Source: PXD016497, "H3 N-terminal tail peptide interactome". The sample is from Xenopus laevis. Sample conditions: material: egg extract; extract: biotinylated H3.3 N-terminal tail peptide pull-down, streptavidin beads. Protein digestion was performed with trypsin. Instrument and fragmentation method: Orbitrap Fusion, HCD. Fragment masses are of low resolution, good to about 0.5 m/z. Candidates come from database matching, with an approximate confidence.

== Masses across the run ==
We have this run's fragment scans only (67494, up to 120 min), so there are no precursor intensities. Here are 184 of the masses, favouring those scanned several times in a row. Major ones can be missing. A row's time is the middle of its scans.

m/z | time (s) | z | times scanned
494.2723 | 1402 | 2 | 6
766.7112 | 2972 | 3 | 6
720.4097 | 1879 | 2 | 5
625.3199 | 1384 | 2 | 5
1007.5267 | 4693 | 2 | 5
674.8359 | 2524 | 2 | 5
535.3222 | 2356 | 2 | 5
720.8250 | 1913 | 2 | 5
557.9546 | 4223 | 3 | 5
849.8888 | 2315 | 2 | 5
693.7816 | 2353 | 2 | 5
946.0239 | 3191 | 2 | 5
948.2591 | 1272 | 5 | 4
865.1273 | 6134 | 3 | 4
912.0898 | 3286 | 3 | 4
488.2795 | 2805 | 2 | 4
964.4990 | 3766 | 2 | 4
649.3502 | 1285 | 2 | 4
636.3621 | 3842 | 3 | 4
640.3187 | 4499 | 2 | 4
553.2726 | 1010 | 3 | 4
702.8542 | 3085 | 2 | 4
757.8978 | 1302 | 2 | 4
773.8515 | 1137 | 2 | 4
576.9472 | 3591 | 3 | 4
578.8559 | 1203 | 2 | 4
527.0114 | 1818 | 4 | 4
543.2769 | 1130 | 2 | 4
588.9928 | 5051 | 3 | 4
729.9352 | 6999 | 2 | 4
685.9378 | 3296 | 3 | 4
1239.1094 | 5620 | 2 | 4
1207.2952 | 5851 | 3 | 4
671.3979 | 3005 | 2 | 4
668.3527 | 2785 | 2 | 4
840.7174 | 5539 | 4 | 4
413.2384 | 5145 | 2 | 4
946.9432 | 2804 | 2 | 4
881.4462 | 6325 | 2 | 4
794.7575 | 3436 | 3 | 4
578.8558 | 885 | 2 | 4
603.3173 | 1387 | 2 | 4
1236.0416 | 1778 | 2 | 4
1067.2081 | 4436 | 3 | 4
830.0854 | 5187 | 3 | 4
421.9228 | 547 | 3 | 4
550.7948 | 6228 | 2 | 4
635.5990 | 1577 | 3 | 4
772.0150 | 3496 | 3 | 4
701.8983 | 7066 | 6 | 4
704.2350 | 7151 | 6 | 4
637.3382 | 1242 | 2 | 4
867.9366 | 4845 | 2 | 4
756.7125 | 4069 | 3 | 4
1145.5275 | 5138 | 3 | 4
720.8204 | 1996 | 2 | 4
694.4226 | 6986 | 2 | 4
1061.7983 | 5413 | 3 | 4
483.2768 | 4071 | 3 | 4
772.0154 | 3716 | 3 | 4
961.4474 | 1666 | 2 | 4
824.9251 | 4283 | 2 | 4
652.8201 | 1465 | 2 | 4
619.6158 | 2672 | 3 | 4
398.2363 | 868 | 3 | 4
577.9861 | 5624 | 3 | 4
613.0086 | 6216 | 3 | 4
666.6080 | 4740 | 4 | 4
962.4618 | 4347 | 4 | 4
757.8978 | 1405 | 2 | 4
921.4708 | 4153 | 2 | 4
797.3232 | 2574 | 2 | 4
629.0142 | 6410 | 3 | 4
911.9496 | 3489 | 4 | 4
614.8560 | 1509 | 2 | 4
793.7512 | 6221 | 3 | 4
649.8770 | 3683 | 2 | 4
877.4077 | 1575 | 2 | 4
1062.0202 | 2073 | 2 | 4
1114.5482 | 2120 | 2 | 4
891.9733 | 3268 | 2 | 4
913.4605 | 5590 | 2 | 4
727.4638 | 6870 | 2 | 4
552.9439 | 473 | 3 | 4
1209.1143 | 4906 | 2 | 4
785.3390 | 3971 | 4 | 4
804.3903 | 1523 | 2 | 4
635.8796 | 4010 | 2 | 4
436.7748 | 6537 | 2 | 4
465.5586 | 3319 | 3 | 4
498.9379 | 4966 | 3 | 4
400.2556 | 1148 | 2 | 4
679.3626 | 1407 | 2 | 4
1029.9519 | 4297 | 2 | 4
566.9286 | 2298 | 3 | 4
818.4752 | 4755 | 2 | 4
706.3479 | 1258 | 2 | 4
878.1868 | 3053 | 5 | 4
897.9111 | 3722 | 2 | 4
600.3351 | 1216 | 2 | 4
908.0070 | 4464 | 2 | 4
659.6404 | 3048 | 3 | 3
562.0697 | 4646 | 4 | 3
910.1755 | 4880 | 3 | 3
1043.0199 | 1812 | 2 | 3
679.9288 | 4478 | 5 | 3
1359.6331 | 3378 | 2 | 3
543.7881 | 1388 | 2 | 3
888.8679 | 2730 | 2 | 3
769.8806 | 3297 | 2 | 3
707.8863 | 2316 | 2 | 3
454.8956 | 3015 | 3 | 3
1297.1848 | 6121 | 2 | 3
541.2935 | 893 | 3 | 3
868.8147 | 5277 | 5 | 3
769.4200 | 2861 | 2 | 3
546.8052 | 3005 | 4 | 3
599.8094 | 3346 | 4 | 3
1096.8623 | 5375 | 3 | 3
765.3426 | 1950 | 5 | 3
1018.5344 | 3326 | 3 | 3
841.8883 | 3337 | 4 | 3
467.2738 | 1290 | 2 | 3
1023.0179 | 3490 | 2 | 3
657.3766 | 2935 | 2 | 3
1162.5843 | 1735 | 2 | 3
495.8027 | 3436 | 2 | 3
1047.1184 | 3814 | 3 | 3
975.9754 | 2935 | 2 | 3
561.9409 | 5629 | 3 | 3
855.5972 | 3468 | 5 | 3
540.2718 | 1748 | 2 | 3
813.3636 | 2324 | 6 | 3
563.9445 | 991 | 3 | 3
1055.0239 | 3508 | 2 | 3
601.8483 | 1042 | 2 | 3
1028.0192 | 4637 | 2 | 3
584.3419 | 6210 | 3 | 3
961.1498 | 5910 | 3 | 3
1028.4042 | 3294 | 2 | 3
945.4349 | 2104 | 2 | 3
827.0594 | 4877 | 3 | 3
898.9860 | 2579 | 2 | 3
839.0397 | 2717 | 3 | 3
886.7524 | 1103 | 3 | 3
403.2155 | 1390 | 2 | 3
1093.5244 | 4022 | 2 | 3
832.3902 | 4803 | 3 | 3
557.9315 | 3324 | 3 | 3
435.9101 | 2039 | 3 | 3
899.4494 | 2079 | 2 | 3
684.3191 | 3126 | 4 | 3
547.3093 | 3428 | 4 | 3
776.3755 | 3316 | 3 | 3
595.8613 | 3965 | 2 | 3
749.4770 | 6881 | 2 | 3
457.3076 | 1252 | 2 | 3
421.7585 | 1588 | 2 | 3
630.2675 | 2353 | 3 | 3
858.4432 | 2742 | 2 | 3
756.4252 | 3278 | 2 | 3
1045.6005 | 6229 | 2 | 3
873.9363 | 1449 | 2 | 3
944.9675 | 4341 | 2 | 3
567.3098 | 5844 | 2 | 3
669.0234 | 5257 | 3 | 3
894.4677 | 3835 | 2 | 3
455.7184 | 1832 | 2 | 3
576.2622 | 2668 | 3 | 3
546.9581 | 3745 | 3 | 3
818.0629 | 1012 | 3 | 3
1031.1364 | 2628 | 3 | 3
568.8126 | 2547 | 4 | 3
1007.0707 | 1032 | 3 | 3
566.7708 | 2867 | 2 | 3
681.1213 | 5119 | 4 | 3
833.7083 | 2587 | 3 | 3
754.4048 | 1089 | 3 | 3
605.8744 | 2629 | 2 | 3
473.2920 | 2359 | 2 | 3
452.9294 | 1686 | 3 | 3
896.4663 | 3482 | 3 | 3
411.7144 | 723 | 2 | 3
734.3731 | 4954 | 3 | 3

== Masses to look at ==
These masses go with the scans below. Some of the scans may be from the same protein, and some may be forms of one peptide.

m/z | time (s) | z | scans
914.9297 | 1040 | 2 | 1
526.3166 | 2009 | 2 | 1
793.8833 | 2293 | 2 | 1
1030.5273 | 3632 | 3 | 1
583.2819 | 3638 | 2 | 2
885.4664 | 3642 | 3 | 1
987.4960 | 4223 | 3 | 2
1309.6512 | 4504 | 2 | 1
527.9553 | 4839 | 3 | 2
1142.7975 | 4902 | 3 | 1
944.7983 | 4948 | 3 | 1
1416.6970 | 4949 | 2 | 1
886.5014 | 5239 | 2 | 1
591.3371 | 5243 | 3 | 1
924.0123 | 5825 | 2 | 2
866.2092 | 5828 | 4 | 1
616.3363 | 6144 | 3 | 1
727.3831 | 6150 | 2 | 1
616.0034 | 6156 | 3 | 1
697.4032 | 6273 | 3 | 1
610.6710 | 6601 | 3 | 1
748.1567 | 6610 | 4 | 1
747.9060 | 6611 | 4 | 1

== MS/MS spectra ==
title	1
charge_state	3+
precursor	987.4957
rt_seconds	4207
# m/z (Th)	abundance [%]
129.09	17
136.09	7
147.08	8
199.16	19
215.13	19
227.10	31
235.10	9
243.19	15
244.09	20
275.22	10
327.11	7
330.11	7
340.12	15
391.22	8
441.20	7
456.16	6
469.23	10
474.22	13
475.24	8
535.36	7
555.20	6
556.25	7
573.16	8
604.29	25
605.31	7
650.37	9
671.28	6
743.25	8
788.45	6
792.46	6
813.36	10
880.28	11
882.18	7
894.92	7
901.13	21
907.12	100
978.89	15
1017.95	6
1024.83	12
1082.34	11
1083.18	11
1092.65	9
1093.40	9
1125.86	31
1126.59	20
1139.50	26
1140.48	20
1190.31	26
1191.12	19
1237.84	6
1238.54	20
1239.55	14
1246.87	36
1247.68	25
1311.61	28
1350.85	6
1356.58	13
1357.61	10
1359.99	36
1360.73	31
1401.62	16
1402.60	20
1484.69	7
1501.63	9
Match: IEPELESDATITSHDSSTNGLIDFIKK, secure, 99%
Fragment assignments:
mz,ion
129.09,y1-H2O
147.08,y1
215.13,a2
235.10,b4^2
243.19,b2
275.22,y2
340.12,b3
441.20,a4
469.23,b4
535.36,y4
650.37,y5
882.18,y16^2
907.12,b17^2 or y25^3
1024.83,y19^2
1082.34,y20^2
1125.86,y21^2
1190.31,y22^2
1237.84,y23-H2O^2
1246.87,y23^2
1311.61,y24^2
1350.85,y25-H2O^2
1359.99,y25^2

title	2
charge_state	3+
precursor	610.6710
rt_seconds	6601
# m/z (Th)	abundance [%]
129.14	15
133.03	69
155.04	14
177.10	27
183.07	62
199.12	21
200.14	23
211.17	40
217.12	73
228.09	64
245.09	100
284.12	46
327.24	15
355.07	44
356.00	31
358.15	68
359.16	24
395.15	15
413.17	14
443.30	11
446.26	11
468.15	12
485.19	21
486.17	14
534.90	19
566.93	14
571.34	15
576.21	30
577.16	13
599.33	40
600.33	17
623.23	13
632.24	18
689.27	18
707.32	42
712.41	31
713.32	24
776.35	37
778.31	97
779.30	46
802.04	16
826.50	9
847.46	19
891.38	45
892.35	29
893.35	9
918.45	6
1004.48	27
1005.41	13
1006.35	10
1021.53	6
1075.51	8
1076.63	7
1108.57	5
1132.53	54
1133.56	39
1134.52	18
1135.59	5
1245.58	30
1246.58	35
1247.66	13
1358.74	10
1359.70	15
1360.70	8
Match: LNPFILGALIAMYEHK, secure, 99%
Fragment assignments:
mz,ion
129.14,y1-H2O
200.14,a2
228.09,b2
284.12,y2
395.15,y3-H2O
413.17,y3
446.26,y7^2
534.90,y14^3
566.93,y10^2
576.21,y4
577.16,y4 iso1
623.23,y11^2
689.27,y5-H2O
707.32,y5
778.31,y6
779.30,y6 iso1
802.04,y14^2
826.50,b8
891.38,y7
892.35,y7 iso1
1004.48,y8
1005.41,y8 iso1
1075.51,y9
1076.63,y9 iso1
1132.53,y10
1133.56,y10 iso1
1245.58,y11
1358.74,y12

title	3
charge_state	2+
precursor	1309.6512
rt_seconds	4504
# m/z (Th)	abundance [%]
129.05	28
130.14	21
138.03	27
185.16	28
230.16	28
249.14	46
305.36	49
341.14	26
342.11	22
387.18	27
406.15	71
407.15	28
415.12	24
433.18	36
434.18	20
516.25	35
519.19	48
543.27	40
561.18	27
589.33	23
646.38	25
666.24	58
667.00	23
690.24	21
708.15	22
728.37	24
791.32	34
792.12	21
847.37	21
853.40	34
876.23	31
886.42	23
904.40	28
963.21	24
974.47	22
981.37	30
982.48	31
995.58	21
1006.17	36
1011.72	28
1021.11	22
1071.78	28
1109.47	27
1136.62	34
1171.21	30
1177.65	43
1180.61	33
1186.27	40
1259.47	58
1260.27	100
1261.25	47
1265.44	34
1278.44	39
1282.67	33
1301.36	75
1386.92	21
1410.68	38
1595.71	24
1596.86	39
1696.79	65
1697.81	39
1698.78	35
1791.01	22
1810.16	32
Match: TFTTQETITNAETAKEWFLTSAK, secure, 99%
Fragment assignments:
mz,ion
129.05,y1-H2O
249.14,b2
305.36,y3
406.15,y4
433.18,b4-H2O
519.19,y5
561.18,b5-H2O
666.24,y6
690.24,b6-H2O
708.15,b6
791.32,b7-H2O
904.40,b8-H2O
981.37,y8
995.58,a9
1011.72,y18-H2O^2
1109.47,y9 or a10
1180.61,y10
1259.47,y22^2
1410.68,y12
1595.71,y14
1696.79,y15
1697.81,y15 iso1
1810.16,y16

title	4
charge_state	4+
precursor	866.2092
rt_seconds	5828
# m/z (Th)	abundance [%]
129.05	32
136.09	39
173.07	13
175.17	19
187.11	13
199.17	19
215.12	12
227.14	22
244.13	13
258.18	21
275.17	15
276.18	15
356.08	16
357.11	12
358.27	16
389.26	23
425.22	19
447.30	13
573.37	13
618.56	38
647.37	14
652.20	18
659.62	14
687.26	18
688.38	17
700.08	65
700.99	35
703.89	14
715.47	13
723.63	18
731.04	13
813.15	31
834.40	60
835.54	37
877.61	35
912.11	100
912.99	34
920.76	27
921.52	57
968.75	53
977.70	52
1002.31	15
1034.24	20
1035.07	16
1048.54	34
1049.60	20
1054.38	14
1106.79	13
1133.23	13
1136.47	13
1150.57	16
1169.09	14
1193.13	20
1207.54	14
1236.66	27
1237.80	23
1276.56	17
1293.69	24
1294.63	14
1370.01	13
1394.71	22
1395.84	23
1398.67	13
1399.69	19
Match: HHFTRPAQFIYPEESIITGSTTLFNALLTR via the M+1 peak, probable, 85% or HHFTRPAQFIYPEESIITGSTTLFN(deam)ALLTR, outside chance, 15%
Deamidation and a 13C precursor both add about 1 Da.
Fragment assignments (best match):
mz,ion
136.09,immonium Y
175.17,y1
275.17,b2
276.18,y2
389.26,y3
573.37,y5
618.56,b10^2
647.37,y12^2
652.20,b16^3
687.26,y6
700.08,b11^2
723.63,b18^3
813.15,b13^2
834.40,y7
835.54,y7 iso1
877.61,b14^2
912.11,b15-H2O^2
920.76,b15^2
977.70,b16^2
1034.24,b17^2
1048.54,y9
1049.60,y9 iso1
1207.54,b21^2 or a10
1236.66,y11
1237.80,y11 iso1
1293.69,y12
1294.63,y12 iso1
1394.71,y13
1395.84,y13 iso1
1398.67,b11

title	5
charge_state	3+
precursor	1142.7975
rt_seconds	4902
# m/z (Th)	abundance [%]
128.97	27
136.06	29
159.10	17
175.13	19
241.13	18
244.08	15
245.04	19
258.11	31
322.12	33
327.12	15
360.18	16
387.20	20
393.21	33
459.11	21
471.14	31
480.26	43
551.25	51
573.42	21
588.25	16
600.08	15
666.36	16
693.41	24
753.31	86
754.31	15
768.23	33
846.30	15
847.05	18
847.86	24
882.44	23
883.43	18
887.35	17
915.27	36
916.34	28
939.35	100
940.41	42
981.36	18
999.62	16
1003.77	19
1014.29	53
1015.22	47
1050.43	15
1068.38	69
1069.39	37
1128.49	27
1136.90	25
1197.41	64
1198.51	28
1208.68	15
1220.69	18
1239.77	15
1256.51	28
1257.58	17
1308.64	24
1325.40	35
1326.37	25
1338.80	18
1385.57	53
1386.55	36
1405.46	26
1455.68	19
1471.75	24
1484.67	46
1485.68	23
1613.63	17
Match: (ac)-TEWGDHFVNQEVEDDEEQEEGESDASAFR, secure, 99%
Fragment assignments:
mz,ion
159.10,immonium W
175.13,y1
245.04,a2
322.12,y2
393.21,y3
459.11,b3
480.26,y4
551.25,y5
666.36,y6
693.41,b11^2
753.31,y7
754.31,y7 iso1
768.23,b6
882.44,y8
887.35,a7
915.27,b7
939.35,y9
940.41,y9 iso1
1014.29,b8
1050.43,y10-H2O
1068.38,y10
1069.39,y10 iso1
1128.49,b9
1136.90,parent-H2O^3
1197.41,y11
1198.51,y11 iso1
1256.51,b10
1257.58,b10 iso1
1325.40,y12
1326.37,y12 iso1
1385.57,b11
1386.55,b11 iso1
1484.67,y26^2 or b12
1613.63,b13

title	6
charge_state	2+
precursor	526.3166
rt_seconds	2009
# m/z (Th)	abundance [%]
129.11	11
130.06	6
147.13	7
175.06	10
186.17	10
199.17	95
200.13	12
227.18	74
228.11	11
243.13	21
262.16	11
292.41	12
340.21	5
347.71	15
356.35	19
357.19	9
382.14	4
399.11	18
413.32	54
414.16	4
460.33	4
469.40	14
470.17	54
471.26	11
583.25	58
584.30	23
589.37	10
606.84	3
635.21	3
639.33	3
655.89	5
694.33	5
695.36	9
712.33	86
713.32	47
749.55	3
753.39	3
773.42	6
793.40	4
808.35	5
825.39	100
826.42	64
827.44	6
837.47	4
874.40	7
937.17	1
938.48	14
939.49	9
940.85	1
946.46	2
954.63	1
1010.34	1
Match: LLIELAHSR, secure, 99%
Fragment assignments:
mz,ion
175.06,y1
199.17,a2
227.18,b2
262.16,y2
292.41,y5^2
340.21,b3
347.71,y6-H2O^2
382.14,y3-NH3
399.11,y3
413.32,y7^2
470.17,y4
471.26,y4 iso1
583.25,y5
584.30,y5 iso1
635.21,b6-H2O
694.33,y6-H2O
695.36,y6-NH3
712.33,y6
713.32,y6 iso1
773.42,b7-NH3
808.35,y7-NH3
825.39,y7
826.42,y7 iso1
938.48,y8
939.49,y8 iso1

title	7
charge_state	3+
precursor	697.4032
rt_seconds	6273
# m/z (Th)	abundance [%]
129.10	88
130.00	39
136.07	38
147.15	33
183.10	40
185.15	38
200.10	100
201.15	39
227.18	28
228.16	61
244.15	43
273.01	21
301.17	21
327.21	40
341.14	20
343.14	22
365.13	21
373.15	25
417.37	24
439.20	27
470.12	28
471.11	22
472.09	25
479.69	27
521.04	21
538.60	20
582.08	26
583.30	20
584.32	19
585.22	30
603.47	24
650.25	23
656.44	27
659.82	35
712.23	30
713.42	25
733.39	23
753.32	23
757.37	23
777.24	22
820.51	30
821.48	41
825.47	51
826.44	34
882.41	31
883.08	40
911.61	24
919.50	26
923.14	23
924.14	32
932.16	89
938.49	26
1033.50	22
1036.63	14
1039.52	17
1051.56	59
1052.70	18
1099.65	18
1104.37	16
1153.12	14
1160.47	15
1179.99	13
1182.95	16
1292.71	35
Against scan 6, the neutral mass is about 1038.57 Da heavier. The peaks in common include that scan's y4, y5, y6, y7 and y8. Shifted by that mass, divided by the ion's charge: scan 6's y7^2 to 932.16 (y16^2 here).
Match: NLVNEEVLKLLIELAHSR, secure, 99%
Fragment assignments:
mz,ion
200.10,a2
228.16,b2
244.15,y2-H2O
327.21,b3
470.12,y4
583.30,y5
712.23,y6
825.47,y7
826.44,y7 iso1
882.41,y15^2
923.14,y16-H2O^2
932.16,y16^2
938.49,y8
1039.52,b9
1051.56,y9
1052.70,y9 iso1
1292.71,y11

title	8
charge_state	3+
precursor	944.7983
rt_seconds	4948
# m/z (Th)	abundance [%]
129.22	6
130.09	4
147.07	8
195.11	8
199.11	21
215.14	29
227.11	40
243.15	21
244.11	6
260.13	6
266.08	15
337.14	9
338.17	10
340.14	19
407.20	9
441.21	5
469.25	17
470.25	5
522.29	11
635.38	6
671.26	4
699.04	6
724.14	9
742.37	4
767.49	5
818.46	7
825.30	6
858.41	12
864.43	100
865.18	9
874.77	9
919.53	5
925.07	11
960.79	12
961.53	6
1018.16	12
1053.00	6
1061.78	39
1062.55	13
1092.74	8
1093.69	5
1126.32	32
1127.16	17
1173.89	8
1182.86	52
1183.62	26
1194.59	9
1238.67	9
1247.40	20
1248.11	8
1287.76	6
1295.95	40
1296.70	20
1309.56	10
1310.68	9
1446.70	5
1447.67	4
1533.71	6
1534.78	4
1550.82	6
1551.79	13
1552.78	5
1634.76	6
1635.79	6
Compared with scan 1, this peptide measures about 128.09 Da lighter. Shared peaks include that scan's b2, b3, b4 and y1. Moved by the same mass, divided by the ion's charge: scan 1's y4 to 407.20 (y3 here), y5 to 522.29 (y4 here), y19^2 to 960.79 (y18^2 here), y20^2 to 1018.16 (y19^2 here), y21^2 to 1061.78 (y20^2 here).
Match: IEPELESDATITSHDSSTNGLIDFIK, secure, 99%
Fragment assignments:
mz,ion
129.22,y1-H2O
147.07,y1
215.14,a2
243.15,b2
260.13,y2
340.14,b3
407.20,y3
441.21,a4
469.25,b4
470.25,b4 iso1
522.29,y4
635.38,y5
724.14,y13^2
767.49,y14^2
864.43,y24^3
874.77,y16^2
919.53,y8
925.07,y17^2
960.79,y18^2
1018.16,y19^2
1061.78,y20^2
1126.32,y21^2
1182.86,y22^2
1194.59,y11
1247.40,y23^2
1295.95,y24^2
1309.56,y12
1310.68,y12 iso1
1446.70,y13
1447.67,y13 iso1
1533.71,y14
1534.78,y14 iso1
1634.76,y15
1635.79,y15 iso1

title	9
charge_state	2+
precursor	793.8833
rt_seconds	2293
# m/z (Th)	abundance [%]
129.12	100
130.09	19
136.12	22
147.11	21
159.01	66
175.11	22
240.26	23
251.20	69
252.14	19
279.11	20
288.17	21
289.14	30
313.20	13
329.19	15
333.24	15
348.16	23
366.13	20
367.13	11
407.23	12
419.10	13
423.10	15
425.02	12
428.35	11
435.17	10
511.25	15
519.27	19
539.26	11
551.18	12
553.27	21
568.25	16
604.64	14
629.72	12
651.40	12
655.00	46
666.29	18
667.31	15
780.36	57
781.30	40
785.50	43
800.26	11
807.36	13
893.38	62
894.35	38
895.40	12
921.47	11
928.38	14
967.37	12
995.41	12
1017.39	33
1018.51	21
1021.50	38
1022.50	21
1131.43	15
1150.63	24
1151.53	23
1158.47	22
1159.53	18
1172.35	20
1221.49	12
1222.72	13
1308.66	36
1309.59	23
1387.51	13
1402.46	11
Match: MFSAEKINFTENR, secure, 99%
Fragment assignments:
mz,ion
175.11,y1
251.20,a2
279.11,b2
289.14,y2
348.16,b3-H2O
366.13,b3
419.10,b4-H2O
511.25,y8^2
519.27,y4
655.00,y11^2
666.29,y5
780.36,y6
807.36,b7
893.38,y7
894.35,y7 iso1
921.47,b8
1021.50,y8
1022.50,y8 iso1
1150.63,y9
1221.49,y10
1308.66,y11
1309.59,y11 iso1

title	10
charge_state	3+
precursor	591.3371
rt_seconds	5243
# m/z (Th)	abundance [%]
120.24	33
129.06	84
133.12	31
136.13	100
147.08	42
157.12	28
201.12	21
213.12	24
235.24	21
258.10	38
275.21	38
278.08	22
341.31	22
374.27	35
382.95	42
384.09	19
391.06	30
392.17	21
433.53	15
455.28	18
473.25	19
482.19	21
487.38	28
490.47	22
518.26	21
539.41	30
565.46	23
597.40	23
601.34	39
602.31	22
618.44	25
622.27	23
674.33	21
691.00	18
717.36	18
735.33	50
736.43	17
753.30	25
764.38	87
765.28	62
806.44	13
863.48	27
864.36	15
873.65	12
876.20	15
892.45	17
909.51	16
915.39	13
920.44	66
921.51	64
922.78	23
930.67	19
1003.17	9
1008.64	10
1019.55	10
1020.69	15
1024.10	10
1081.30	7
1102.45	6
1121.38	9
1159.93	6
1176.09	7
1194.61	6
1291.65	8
Match: LGPDVGLTVGVYNLVQK, secure, 99%
Fragment assignments:
mz,ion
129.06,y1-H2O
136.13,immonium Y
147.08,y1
275.21,y2
374.27,y3
382.95,y6^2 or b4
455.28,b10^2
482.19,b5
487.38,y4
539.41,b6
601.34,y5
691.00,b14-H2O^2
753.30,b8 or y14^2
764.38,y6
863.48,y7
864.36,y7 iso1
909.51,b10
920.44,y8
1008.64,b11
1019.55,y9
1102.45,y10-H2O

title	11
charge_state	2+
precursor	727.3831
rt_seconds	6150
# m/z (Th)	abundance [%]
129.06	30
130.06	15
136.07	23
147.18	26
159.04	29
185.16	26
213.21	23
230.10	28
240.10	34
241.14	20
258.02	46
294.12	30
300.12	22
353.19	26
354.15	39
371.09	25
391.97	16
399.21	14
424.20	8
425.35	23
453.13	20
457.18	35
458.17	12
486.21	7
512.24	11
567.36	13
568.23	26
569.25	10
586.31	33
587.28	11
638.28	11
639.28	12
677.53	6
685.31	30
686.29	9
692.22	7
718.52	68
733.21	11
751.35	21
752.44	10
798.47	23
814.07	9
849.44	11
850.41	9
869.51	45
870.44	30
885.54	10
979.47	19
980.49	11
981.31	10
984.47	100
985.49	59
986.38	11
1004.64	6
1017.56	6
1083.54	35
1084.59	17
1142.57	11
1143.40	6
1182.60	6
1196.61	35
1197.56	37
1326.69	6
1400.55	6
Match: QELVDALVEYFK, secure, 99%
Fragment assignments:
mz,ion
129.06,y1-H2O
136.07,immonium Y
147.18,y1
230.10,a2
240.10,b2-H2O
258.02,b2
294.12,y2
353.19,b3-H2O
354.15,b3-NH3
371.09,b3
453.13,b4-NH3
457.18,y3
458.17,y3 iso1
567.36,b5-H2O
568.23,b5-NH3 or y4-H2O
586.31,y4
587.28,y4 iso1
638.28,b6-H2O
639.28,b6-NH3
685.31,y5
686.29,y5 iso1
718.52,parent-H2O^2
751.35,b7-H2O
752.44,b7-H2O iso1
798.47,y6
869.51,y7
870.44,y7 iso1
979.47,b9-H2O
984.47,y8
985.49,y8 iso1
1083.54,y9
1084.59,y9 iso1
1142.57,b10-H2O
1143.40,b10-H2O iso1
1196.61,y10

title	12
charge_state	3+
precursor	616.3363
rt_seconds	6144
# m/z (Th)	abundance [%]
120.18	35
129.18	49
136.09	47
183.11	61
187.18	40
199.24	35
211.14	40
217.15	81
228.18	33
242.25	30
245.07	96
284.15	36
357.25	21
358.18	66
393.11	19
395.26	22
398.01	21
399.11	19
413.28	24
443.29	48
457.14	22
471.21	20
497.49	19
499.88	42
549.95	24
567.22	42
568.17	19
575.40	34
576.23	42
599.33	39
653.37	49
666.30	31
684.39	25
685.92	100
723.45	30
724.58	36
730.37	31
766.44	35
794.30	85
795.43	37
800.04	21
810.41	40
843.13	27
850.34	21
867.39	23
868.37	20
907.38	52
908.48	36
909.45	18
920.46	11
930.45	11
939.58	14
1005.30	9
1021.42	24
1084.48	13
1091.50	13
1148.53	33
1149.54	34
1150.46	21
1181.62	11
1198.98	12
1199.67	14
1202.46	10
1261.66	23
Match: LNPFILGALIAM(ox)YEHK via the M+1 peak, secure, 99%
Fragment assignments:
mz,ion
120.18,immonium F
136.09,immonium Y
228.18,b2
284.15,y2
395.26,y3-H2O
413.28,y3
576.23,y4
723.45,y5
794.30,y6
795.43,y6 iso1
810.41,y14^2
850.34,b15^2
867.39,y15^2
907.38,y7
908.48,y7 iso1
939.58,b9
1091.50,y9
1148.53,y10
1261.66,y11

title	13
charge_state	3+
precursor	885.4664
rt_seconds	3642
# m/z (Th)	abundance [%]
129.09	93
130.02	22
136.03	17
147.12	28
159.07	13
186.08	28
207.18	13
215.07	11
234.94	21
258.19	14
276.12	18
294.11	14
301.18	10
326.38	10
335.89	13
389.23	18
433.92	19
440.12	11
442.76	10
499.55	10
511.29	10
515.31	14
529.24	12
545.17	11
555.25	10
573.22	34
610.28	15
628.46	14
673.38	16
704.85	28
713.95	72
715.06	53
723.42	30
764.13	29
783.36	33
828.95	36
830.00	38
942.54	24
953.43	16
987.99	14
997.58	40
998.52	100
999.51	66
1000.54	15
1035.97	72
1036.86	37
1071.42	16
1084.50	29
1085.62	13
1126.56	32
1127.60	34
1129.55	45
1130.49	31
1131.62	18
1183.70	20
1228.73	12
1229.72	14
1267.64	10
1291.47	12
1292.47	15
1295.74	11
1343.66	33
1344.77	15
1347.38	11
Match: NRSNTPITLEGKDVMPEVNAVLEK, secure, 99%
Fragment assignments:
mz,ion
129.09,y1-H2O
136.03,b2^2
147.12,y1
276.12,y2
335.89,b6^2
389.23,y3
442.76,b8^2
555.25,b5-H2O
573.22,b5
628.46,b17^3
673.38,y6
704.85,b13-H2O^2
713.95,b13^2
783.36,b7
828.95,b15^2
997.58,b9
998.52,y9
999.51,y9 iso1
1084.50,b20^2
1126.56,b10
1129.55,y10
1130.49,y10 iso1
1183.70,b11 or y22-H2O^2
1228.73,y11
1343.66,y12
1344.77,y12 iso1

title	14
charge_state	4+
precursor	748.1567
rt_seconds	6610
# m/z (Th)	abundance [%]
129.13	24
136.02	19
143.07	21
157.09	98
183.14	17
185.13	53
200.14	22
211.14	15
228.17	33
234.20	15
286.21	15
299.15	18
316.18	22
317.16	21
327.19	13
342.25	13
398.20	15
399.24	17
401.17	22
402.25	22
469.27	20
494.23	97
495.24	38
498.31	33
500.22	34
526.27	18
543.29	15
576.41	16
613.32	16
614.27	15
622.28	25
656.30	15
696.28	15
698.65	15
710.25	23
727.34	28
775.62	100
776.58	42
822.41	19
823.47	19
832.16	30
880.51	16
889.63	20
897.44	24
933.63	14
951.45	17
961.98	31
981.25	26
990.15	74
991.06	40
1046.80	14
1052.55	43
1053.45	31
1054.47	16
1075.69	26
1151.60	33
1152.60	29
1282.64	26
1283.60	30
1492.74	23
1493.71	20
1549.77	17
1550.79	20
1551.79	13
Match: AITDVINIGIGGSDLGPLMVTESLKPYSK via the M+1 peak, secure, 99%
Fragment assignments:
mz,ion
129.13,y1-H2O
136.02,immonium Y
157.09,a2
185.13,b2
234.20,y2
286.21,b3
401.17,b4
494.23,y4
495.24,y4 iso1
500.22,b5
576.41,y10^2
613.32,b6
622.28,y5
710.25,b7-NH3
727.34,b7
775.62,y14^2
822.41,y7
832.16,y15^2
880.51,y16-H2O^2 or b9-NH3
889.63,y16^2
897.44,b9
951.45,y8
961.98,y18^2
990.15,y19^2
1046.80,y20^2
1052.55,y9
1053.45,y9 iso1
1151.60,y10
1152.60,y10 iso1
1282.64,y11
1492.74,y13
1493.71,y13 iso1
1549.77,y14
1550.79,y14 iso1

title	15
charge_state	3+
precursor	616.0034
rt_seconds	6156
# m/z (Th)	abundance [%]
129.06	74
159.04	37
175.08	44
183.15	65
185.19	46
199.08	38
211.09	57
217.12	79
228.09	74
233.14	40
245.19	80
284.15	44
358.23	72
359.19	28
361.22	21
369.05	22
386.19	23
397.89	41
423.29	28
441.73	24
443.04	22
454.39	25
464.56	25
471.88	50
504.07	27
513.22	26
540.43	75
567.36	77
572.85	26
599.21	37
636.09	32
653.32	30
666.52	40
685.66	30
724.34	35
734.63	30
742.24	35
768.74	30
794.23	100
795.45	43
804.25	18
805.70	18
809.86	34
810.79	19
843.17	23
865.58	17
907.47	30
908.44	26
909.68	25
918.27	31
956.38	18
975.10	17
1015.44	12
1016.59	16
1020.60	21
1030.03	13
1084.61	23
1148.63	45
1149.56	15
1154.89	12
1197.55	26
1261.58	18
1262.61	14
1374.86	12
Relative to scan 2, the neutral mass is about 16.00 Da heavier. The peaks in common include that scan's b2 and y2. Moved by the same mass: that scan's y6 to 794.23, y7 to 907.47, y8 to 1020.60, y10 to 1148.63, y11 to 1261.58.
Match: LNPFILGALIAM(ox)YEHK, secure, 99%
Fragment assignments:
mz,ion
129.06,y1-H2O
211.09,b2-NH3
228.09,b2
284.15,y2
397.89,y6^2
454.39,y7^2 or b4-H2O
540.43,y14^3
636.09,b12^2
794.23,y6
809.86,y14^2
907.47,y7
1020.60,y8
1148.63,y10
1149.56,y10 iso1
1261.58,y11
1262.61,y11 iso1
1374.86,y12

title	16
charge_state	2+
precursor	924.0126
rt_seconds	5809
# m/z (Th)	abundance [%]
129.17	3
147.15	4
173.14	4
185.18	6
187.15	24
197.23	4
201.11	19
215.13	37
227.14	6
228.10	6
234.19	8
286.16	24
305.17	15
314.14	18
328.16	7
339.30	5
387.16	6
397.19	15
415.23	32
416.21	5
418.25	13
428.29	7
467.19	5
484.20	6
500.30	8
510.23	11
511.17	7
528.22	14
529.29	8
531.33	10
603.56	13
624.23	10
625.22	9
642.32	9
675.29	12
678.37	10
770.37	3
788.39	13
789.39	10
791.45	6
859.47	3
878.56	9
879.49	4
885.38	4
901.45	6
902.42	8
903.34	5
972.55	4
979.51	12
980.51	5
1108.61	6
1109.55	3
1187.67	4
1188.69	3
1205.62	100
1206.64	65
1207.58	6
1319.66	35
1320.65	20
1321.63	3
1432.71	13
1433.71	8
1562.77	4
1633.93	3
Match: TLAELNPETSLFIIASK, secure, 99%
Fragment assignments:
mz,ion
129.17,y1-H2O
147.15,y1
187.15,a2
197.23,b2-H2O
215.13,b2
234.19,y2
286.16,b3
305.17,y3
387.16,a4
397.19,b4-H2O
415.23,b4
416.21,b4 iso1
418.25,y4
500.30,a5
510.23,b5-H2O
528.22,b5
531.33,y5
603.56,y11^2
624.23,b6-H2O
642.32,b6
678.37,y6
791.45,y7
878.56,y8
879.49,y8 iso1
979.51,y9
980.51,y9 iso1
1108.61,y10
1109.55,y10 iso1
1187.67,y11-H2O
1205.62,y11
1206.64,y11 iso1
1319.66,y12
1320.65,y12 iso1
1432.71,y13
1433.71,y13 iso1

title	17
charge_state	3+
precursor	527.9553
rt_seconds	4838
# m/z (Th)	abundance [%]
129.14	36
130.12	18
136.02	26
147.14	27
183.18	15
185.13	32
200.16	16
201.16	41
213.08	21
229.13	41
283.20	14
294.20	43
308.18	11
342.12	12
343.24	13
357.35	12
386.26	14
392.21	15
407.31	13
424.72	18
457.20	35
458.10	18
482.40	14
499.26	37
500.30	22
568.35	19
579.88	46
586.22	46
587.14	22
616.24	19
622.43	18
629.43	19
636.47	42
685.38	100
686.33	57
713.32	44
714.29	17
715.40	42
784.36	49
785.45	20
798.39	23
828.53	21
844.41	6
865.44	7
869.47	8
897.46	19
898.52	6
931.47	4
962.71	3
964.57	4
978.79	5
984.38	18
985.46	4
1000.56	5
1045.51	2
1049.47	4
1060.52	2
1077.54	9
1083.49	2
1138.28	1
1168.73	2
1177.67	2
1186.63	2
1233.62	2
Compared with scan 11, this peptide measures about 128.09 Da heavier. Recurring here: scan 11's y2, y3, y4, y5, y6, y7, y8 and y9. Shifted by that mass: that scan's b2 to 386.26 (b3 here), b3 to 499.26 (b4 here).
Match: KQELVDALVEYFK, secure, 99%
Fragment assignments:
mz,ion
129.14,b2^2 or y1-H2O
136.02,immonium Y
147.14,y1
229.13,a2
294.20,y2
343.24,y5^2
357.35,b6^2
386.26,b3
457.20,y3
499.26,b4
586.22,y4
587.14,y4 iso1
685.38,y5
686.33,y5 iso1
713.32,b6
714.29,b6 iso1
784.36,b7
785.45,b7 iso1
798.39,y6
869.47,y7
897.46,b8
898.52,b8 iso1
984.38,y8
985.46,y8 iso1
1083.49,y9

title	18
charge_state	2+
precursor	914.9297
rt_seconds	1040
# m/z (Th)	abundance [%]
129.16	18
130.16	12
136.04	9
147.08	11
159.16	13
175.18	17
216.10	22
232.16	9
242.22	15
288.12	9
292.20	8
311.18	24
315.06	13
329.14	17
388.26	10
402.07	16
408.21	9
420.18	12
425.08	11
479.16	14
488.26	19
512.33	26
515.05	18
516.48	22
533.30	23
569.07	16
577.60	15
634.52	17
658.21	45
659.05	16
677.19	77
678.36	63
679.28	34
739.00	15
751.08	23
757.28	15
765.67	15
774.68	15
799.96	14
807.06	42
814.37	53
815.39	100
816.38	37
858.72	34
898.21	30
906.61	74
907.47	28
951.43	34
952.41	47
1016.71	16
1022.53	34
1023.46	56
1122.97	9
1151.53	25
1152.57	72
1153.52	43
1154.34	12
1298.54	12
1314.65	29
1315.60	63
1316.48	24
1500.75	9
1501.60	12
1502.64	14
Match: LSQWYEAHHGSLNMR, secure, 99%
Fragment assignments:
mz,ion
136.04,immonium Y
159.16,immonium W
175.18,y1
288.12,y2-H2O
311.18,b3-H2O
329.14,b3
420.18,y3
533.30,y4
658.21,y11^2
677.19,y6
751.08,y12^2
814.37,y7
858.72,y14^2
951.43,y8
1022.53,y9
1151.53,y10
1152.57,b9
1153.52,b9 iso1
1314.65,y11
1500.75,y12

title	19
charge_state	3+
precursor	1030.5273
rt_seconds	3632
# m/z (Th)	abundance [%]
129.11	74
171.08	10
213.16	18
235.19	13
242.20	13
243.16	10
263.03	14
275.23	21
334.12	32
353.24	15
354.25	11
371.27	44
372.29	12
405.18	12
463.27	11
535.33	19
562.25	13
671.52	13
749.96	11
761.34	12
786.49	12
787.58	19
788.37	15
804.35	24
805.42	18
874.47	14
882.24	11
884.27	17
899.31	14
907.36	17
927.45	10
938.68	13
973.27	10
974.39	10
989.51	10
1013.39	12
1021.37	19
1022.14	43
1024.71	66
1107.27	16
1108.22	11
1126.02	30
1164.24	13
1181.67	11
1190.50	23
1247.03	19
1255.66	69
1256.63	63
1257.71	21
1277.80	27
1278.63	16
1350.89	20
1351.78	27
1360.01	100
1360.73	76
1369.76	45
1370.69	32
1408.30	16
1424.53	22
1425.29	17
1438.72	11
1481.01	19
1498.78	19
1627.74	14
Relative to scan 1, this peptide measures about 129.09 Da heavier. Shared peaks include scan 1's y2, y4, y21^2, y22^2, y23^2 and y25^2.
Match: KIEPELESDATITSHDSSTN(deam)GLIDFIKK, favoured, 75%
Fragment assignments:
mz,ion
129.11,y1-H2O
242.20,b2
275.23,y2
353.24,b3-H2O
371.27,b3
372.29,b3 iso1
535.33,y4
884.27,b16^2
907.36,y25^3
927.45,b17^2
989.51,y18^2
1021.37,b19^2
1024.71,parent-H2O^3
1126.02,y21^2
1164.24,b22^2
1181.67,y22-H2O^2
1190.50,y22^2
1247.03,y23^2
1360.01,y25^2
1408.30,b26^2
1424.53,y26^2
1438.72,y13

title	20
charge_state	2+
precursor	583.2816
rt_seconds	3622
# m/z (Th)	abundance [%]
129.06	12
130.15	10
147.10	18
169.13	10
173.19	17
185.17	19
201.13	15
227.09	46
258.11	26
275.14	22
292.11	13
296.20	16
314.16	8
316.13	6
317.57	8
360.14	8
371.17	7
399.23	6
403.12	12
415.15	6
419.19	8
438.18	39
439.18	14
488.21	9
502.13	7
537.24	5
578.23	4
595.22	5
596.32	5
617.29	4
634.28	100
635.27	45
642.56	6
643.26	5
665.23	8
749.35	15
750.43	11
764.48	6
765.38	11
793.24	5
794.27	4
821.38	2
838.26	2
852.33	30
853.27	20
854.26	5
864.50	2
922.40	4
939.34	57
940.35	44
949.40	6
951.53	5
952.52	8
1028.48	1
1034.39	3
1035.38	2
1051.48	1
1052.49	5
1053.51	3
Match: (ac)-ALSCDPVYQK, secure, 99%
Fragment assignments:
mz,ion
129.06,y1-H2O
147.10,y1
227.09,b2
258.11,y2-NH3
275.14,y2
296.20,b3-H2O
314.16,b3
317.57,y5^2
399.23,b4-H2O
438.18,y3
439.18,y3 iso1
537.24,y4
617.29,y5-NH3
634.28,y5
635.27,y5 iso1
749.35,y6
852.33,y7
853.27,y7 iso1
922.40,y8-NH3
939.34,y8
940.35,y8 iso1
1034.39,y9-H2O
1052.49,y9
1053.51,y9 iso1

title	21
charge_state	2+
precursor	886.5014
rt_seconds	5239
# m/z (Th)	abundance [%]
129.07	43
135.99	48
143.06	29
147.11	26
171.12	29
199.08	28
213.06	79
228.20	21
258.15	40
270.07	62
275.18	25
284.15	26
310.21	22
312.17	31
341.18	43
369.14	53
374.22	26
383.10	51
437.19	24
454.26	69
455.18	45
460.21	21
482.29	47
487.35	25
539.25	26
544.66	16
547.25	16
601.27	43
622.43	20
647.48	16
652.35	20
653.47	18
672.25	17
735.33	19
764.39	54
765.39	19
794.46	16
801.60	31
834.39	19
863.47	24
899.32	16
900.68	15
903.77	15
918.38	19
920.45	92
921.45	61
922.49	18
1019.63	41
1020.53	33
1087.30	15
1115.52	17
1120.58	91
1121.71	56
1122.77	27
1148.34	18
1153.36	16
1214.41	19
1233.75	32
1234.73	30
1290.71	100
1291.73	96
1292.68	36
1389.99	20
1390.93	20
Same neutral mass as scan 10, at another charge and at about the same time. Recurring here: scan 10's y2, y3, y4, y5, y6, y7, y8 and y9.
Match: LGPDVGLTVGVYNLVQK, secure, 99%
Fragment assignments:
mz,ion
129.07,y1-H2O
135.99,immonium Y
143.06,a2
147.11,y1
171.12,b2
275.18,y2
374.22,y3
383.10,b4
454.26,a5
482.29,b5
487.35,y4
539.25,b6
601.27,y5
652.35,b7
735.33,b8-H2O
764.39,y6
765.39,y6 iso1
801.60,y15^2
834.39,b9-H2O
863.47,y7
920.45,y8
921.45,y8 iso1
1019.63,y9
1020.53,y9 iso1
1120.58,y10
1121.71,y10 iso1
1233.75,y11
1234.73,y11 iso1
1290.71,y12
1291.73,y12 iso1
1389.99,y13
1390.93,y13 iso1

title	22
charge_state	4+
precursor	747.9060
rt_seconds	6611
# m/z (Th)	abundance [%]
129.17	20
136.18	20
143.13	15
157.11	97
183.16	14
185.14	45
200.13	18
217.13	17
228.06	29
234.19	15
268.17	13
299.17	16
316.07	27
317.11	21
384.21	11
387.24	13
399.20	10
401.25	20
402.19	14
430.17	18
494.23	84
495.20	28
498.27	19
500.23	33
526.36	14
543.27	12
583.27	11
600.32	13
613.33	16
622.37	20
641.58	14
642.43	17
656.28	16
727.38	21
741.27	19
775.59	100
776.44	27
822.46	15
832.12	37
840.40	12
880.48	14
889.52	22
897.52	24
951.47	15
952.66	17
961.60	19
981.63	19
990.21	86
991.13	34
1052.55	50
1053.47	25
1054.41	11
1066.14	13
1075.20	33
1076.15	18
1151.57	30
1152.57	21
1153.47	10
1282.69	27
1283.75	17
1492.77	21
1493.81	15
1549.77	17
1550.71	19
Match: AITDVINIGIGGSDLGPLMVTESLKPYSK, secure, 99%
Fragment assignments:
mz,ion
129.17,y1-H2O
136.18,immonium Y
157.11,a2
185.14,b2
217.13,y2-NH3
234.19,y2
268.17,b3-H2O
401.25,b4
494.23,y4
495.20,y4 iso1
500.23,b5
613.33,b6
622.37,y5
727.38,b7
775.59,y14^2
822.46,y7
832.12,y15^2
840.40,b8
880.48,b9-NH3 or y16-H2O^2
889.52,y16^2
897.52,b9
951.47,y8
952.66,y18-H2O^2
961.60,y18^2
990.21,y19^2
1052.55,y9
1053.47,y9 iso1
1066.14,y21-H2O^2
1075.20,y21^2
1151.57,y10
1152.57,y10 iso1
1282.69,y11
1283.75,y11 iso1
1492.77,y13
1493.81,y13 iso1
1549.77,y14
1550.71,y14 iso1

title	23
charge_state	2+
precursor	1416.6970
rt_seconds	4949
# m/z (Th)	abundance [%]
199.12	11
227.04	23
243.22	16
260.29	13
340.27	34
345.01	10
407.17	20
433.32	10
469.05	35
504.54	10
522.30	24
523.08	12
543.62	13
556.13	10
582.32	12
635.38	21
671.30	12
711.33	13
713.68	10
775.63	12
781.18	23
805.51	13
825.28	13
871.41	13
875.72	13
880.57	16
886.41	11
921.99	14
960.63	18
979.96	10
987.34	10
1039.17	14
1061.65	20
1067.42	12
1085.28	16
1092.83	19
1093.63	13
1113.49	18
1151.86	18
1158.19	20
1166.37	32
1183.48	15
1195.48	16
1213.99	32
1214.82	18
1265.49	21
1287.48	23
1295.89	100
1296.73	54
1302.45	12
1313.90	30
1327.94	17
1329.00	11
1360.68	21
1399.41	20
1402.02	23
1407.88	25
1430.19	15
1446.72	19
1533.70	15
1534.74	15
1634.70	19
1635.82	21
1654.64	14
The same neutral mass as scan 8, at another charge and at about the same time. Recurring here: scan 8's y4, y5, y13, y14, y15, y18^2, y20^2 and y24^2.
Match: IEPELESDATITSHDSSTNGLIDFIK, secure, 99%
Fragment assignments:
mz,ion
243.22,b2
260.29,y2
340.27,b3
407.17,y3
469.05,b4
522.30,y4
582.32,b5
635.38,y5
711.33,b6
805.51,y7
960.63,y18^2
1061.65,y20^2
1067.42,b10-H2O
1085.28,b10
1213.99,b23^2
1295.89,y24^2
1407.88,parent-H2O^2
1446.72,y13
1533.70,y14
1534.74,y14 iso1
1634.70,y15
1635.82,y15 iso1

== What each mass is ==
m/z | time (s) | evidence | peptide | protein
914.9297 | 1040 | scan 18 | LSQWYEAHHGSLNMR | gpi.L
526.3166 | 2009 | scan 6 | LLIELAHSR | gpi.L
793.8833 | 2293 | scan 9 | MFSAEKINFTENR | gpi.L
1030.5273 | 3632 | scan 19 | KIEPELESDATITSHDSSTN(deam)GLIDFIKK (uncertain) | gpi.L, if the peptide is right
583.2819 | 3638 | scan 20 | (ac)-ALSCDPVYQK | gpi.L
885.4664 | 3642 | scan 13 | NRSNTPITLEGKDVMPEVNAVLEK | gpi.L
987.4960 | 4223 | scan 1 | IEPELESDATITSHDSSTNGLIDFIKK | gpi.L
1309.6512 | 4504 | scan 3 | TFTTQETITNAETAKEWFLTSAK | gpi.L
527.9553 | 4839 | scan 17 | KQELVDALVEYFK | xrcc6.L
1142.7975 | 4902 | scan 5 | (ac)-TEWGDHFVNQEVEDDEEQEEGESDASAFR | xrcc6.L
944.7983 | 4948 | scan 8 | IEPELESDATITSHDSSTNGLIDFIK | gpi.L
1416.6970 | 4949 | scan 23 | IEPELESDATITSHDSSTNGLIDFIK | gpi.L
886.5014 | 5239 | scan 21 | LGPDVGLTVGVYNLVQK | xrcc6.L
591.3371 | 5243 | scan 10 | LGPDVGLTVGVYNLVQK | xrcc6.L
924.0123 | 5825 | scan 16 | TLAELNPETSLFIIASK | gpi.L
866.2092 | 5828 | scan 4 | HHFTRPAQFIYPEESIITGSTTLFNALLTR via the M+1 peak | xrcc6.L
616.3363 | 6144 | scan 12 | LNPFILGALIAM(ox)YEHK via the M+1 peak | gpi.L
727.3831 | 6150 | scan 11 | QELVDALVEYFK | xrcc6.L
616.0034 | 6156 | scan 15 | LNPFILGALIAM(ox)YEHK | gpi.L
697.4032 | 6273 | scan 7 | NLVNEEVLKLLIELAHSR | gpi.L
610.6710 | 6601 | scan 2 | LNPFILGALIAMYEHK | gpi.L
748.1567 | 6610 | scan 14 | AITDVINIGIGGSDLGPLMVTESLKPYSK via the M+1 peak | gpi.L
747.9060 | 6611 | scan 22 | AITDVINIGIGGSDLGPLMVTESLKPYSK | gpi.L

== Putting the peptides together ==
- Scans 1, 2, 3, 6, 7, 8, 9, 12, 13, 14, 15, 16, 18, 20, 22 and 23: 12 peptides of Glucose-6-phosphate isomerase (gpi.L, A0A1L8GL32). These scans cover residues 2-26, 57-74, 83-95, 104-127, 147-175, 194-233, 481-496 and 524-550 of its 553 residues. Scan 19 may belong here too.
- Scans 4, 5, 10, 11, 17 and 21: 5 peptides of DNA helicase (xrcc6.L, Q6AZR6). These scans cover residues 2-30, 261-277, 357-386 and 597-609 of its 611 residues.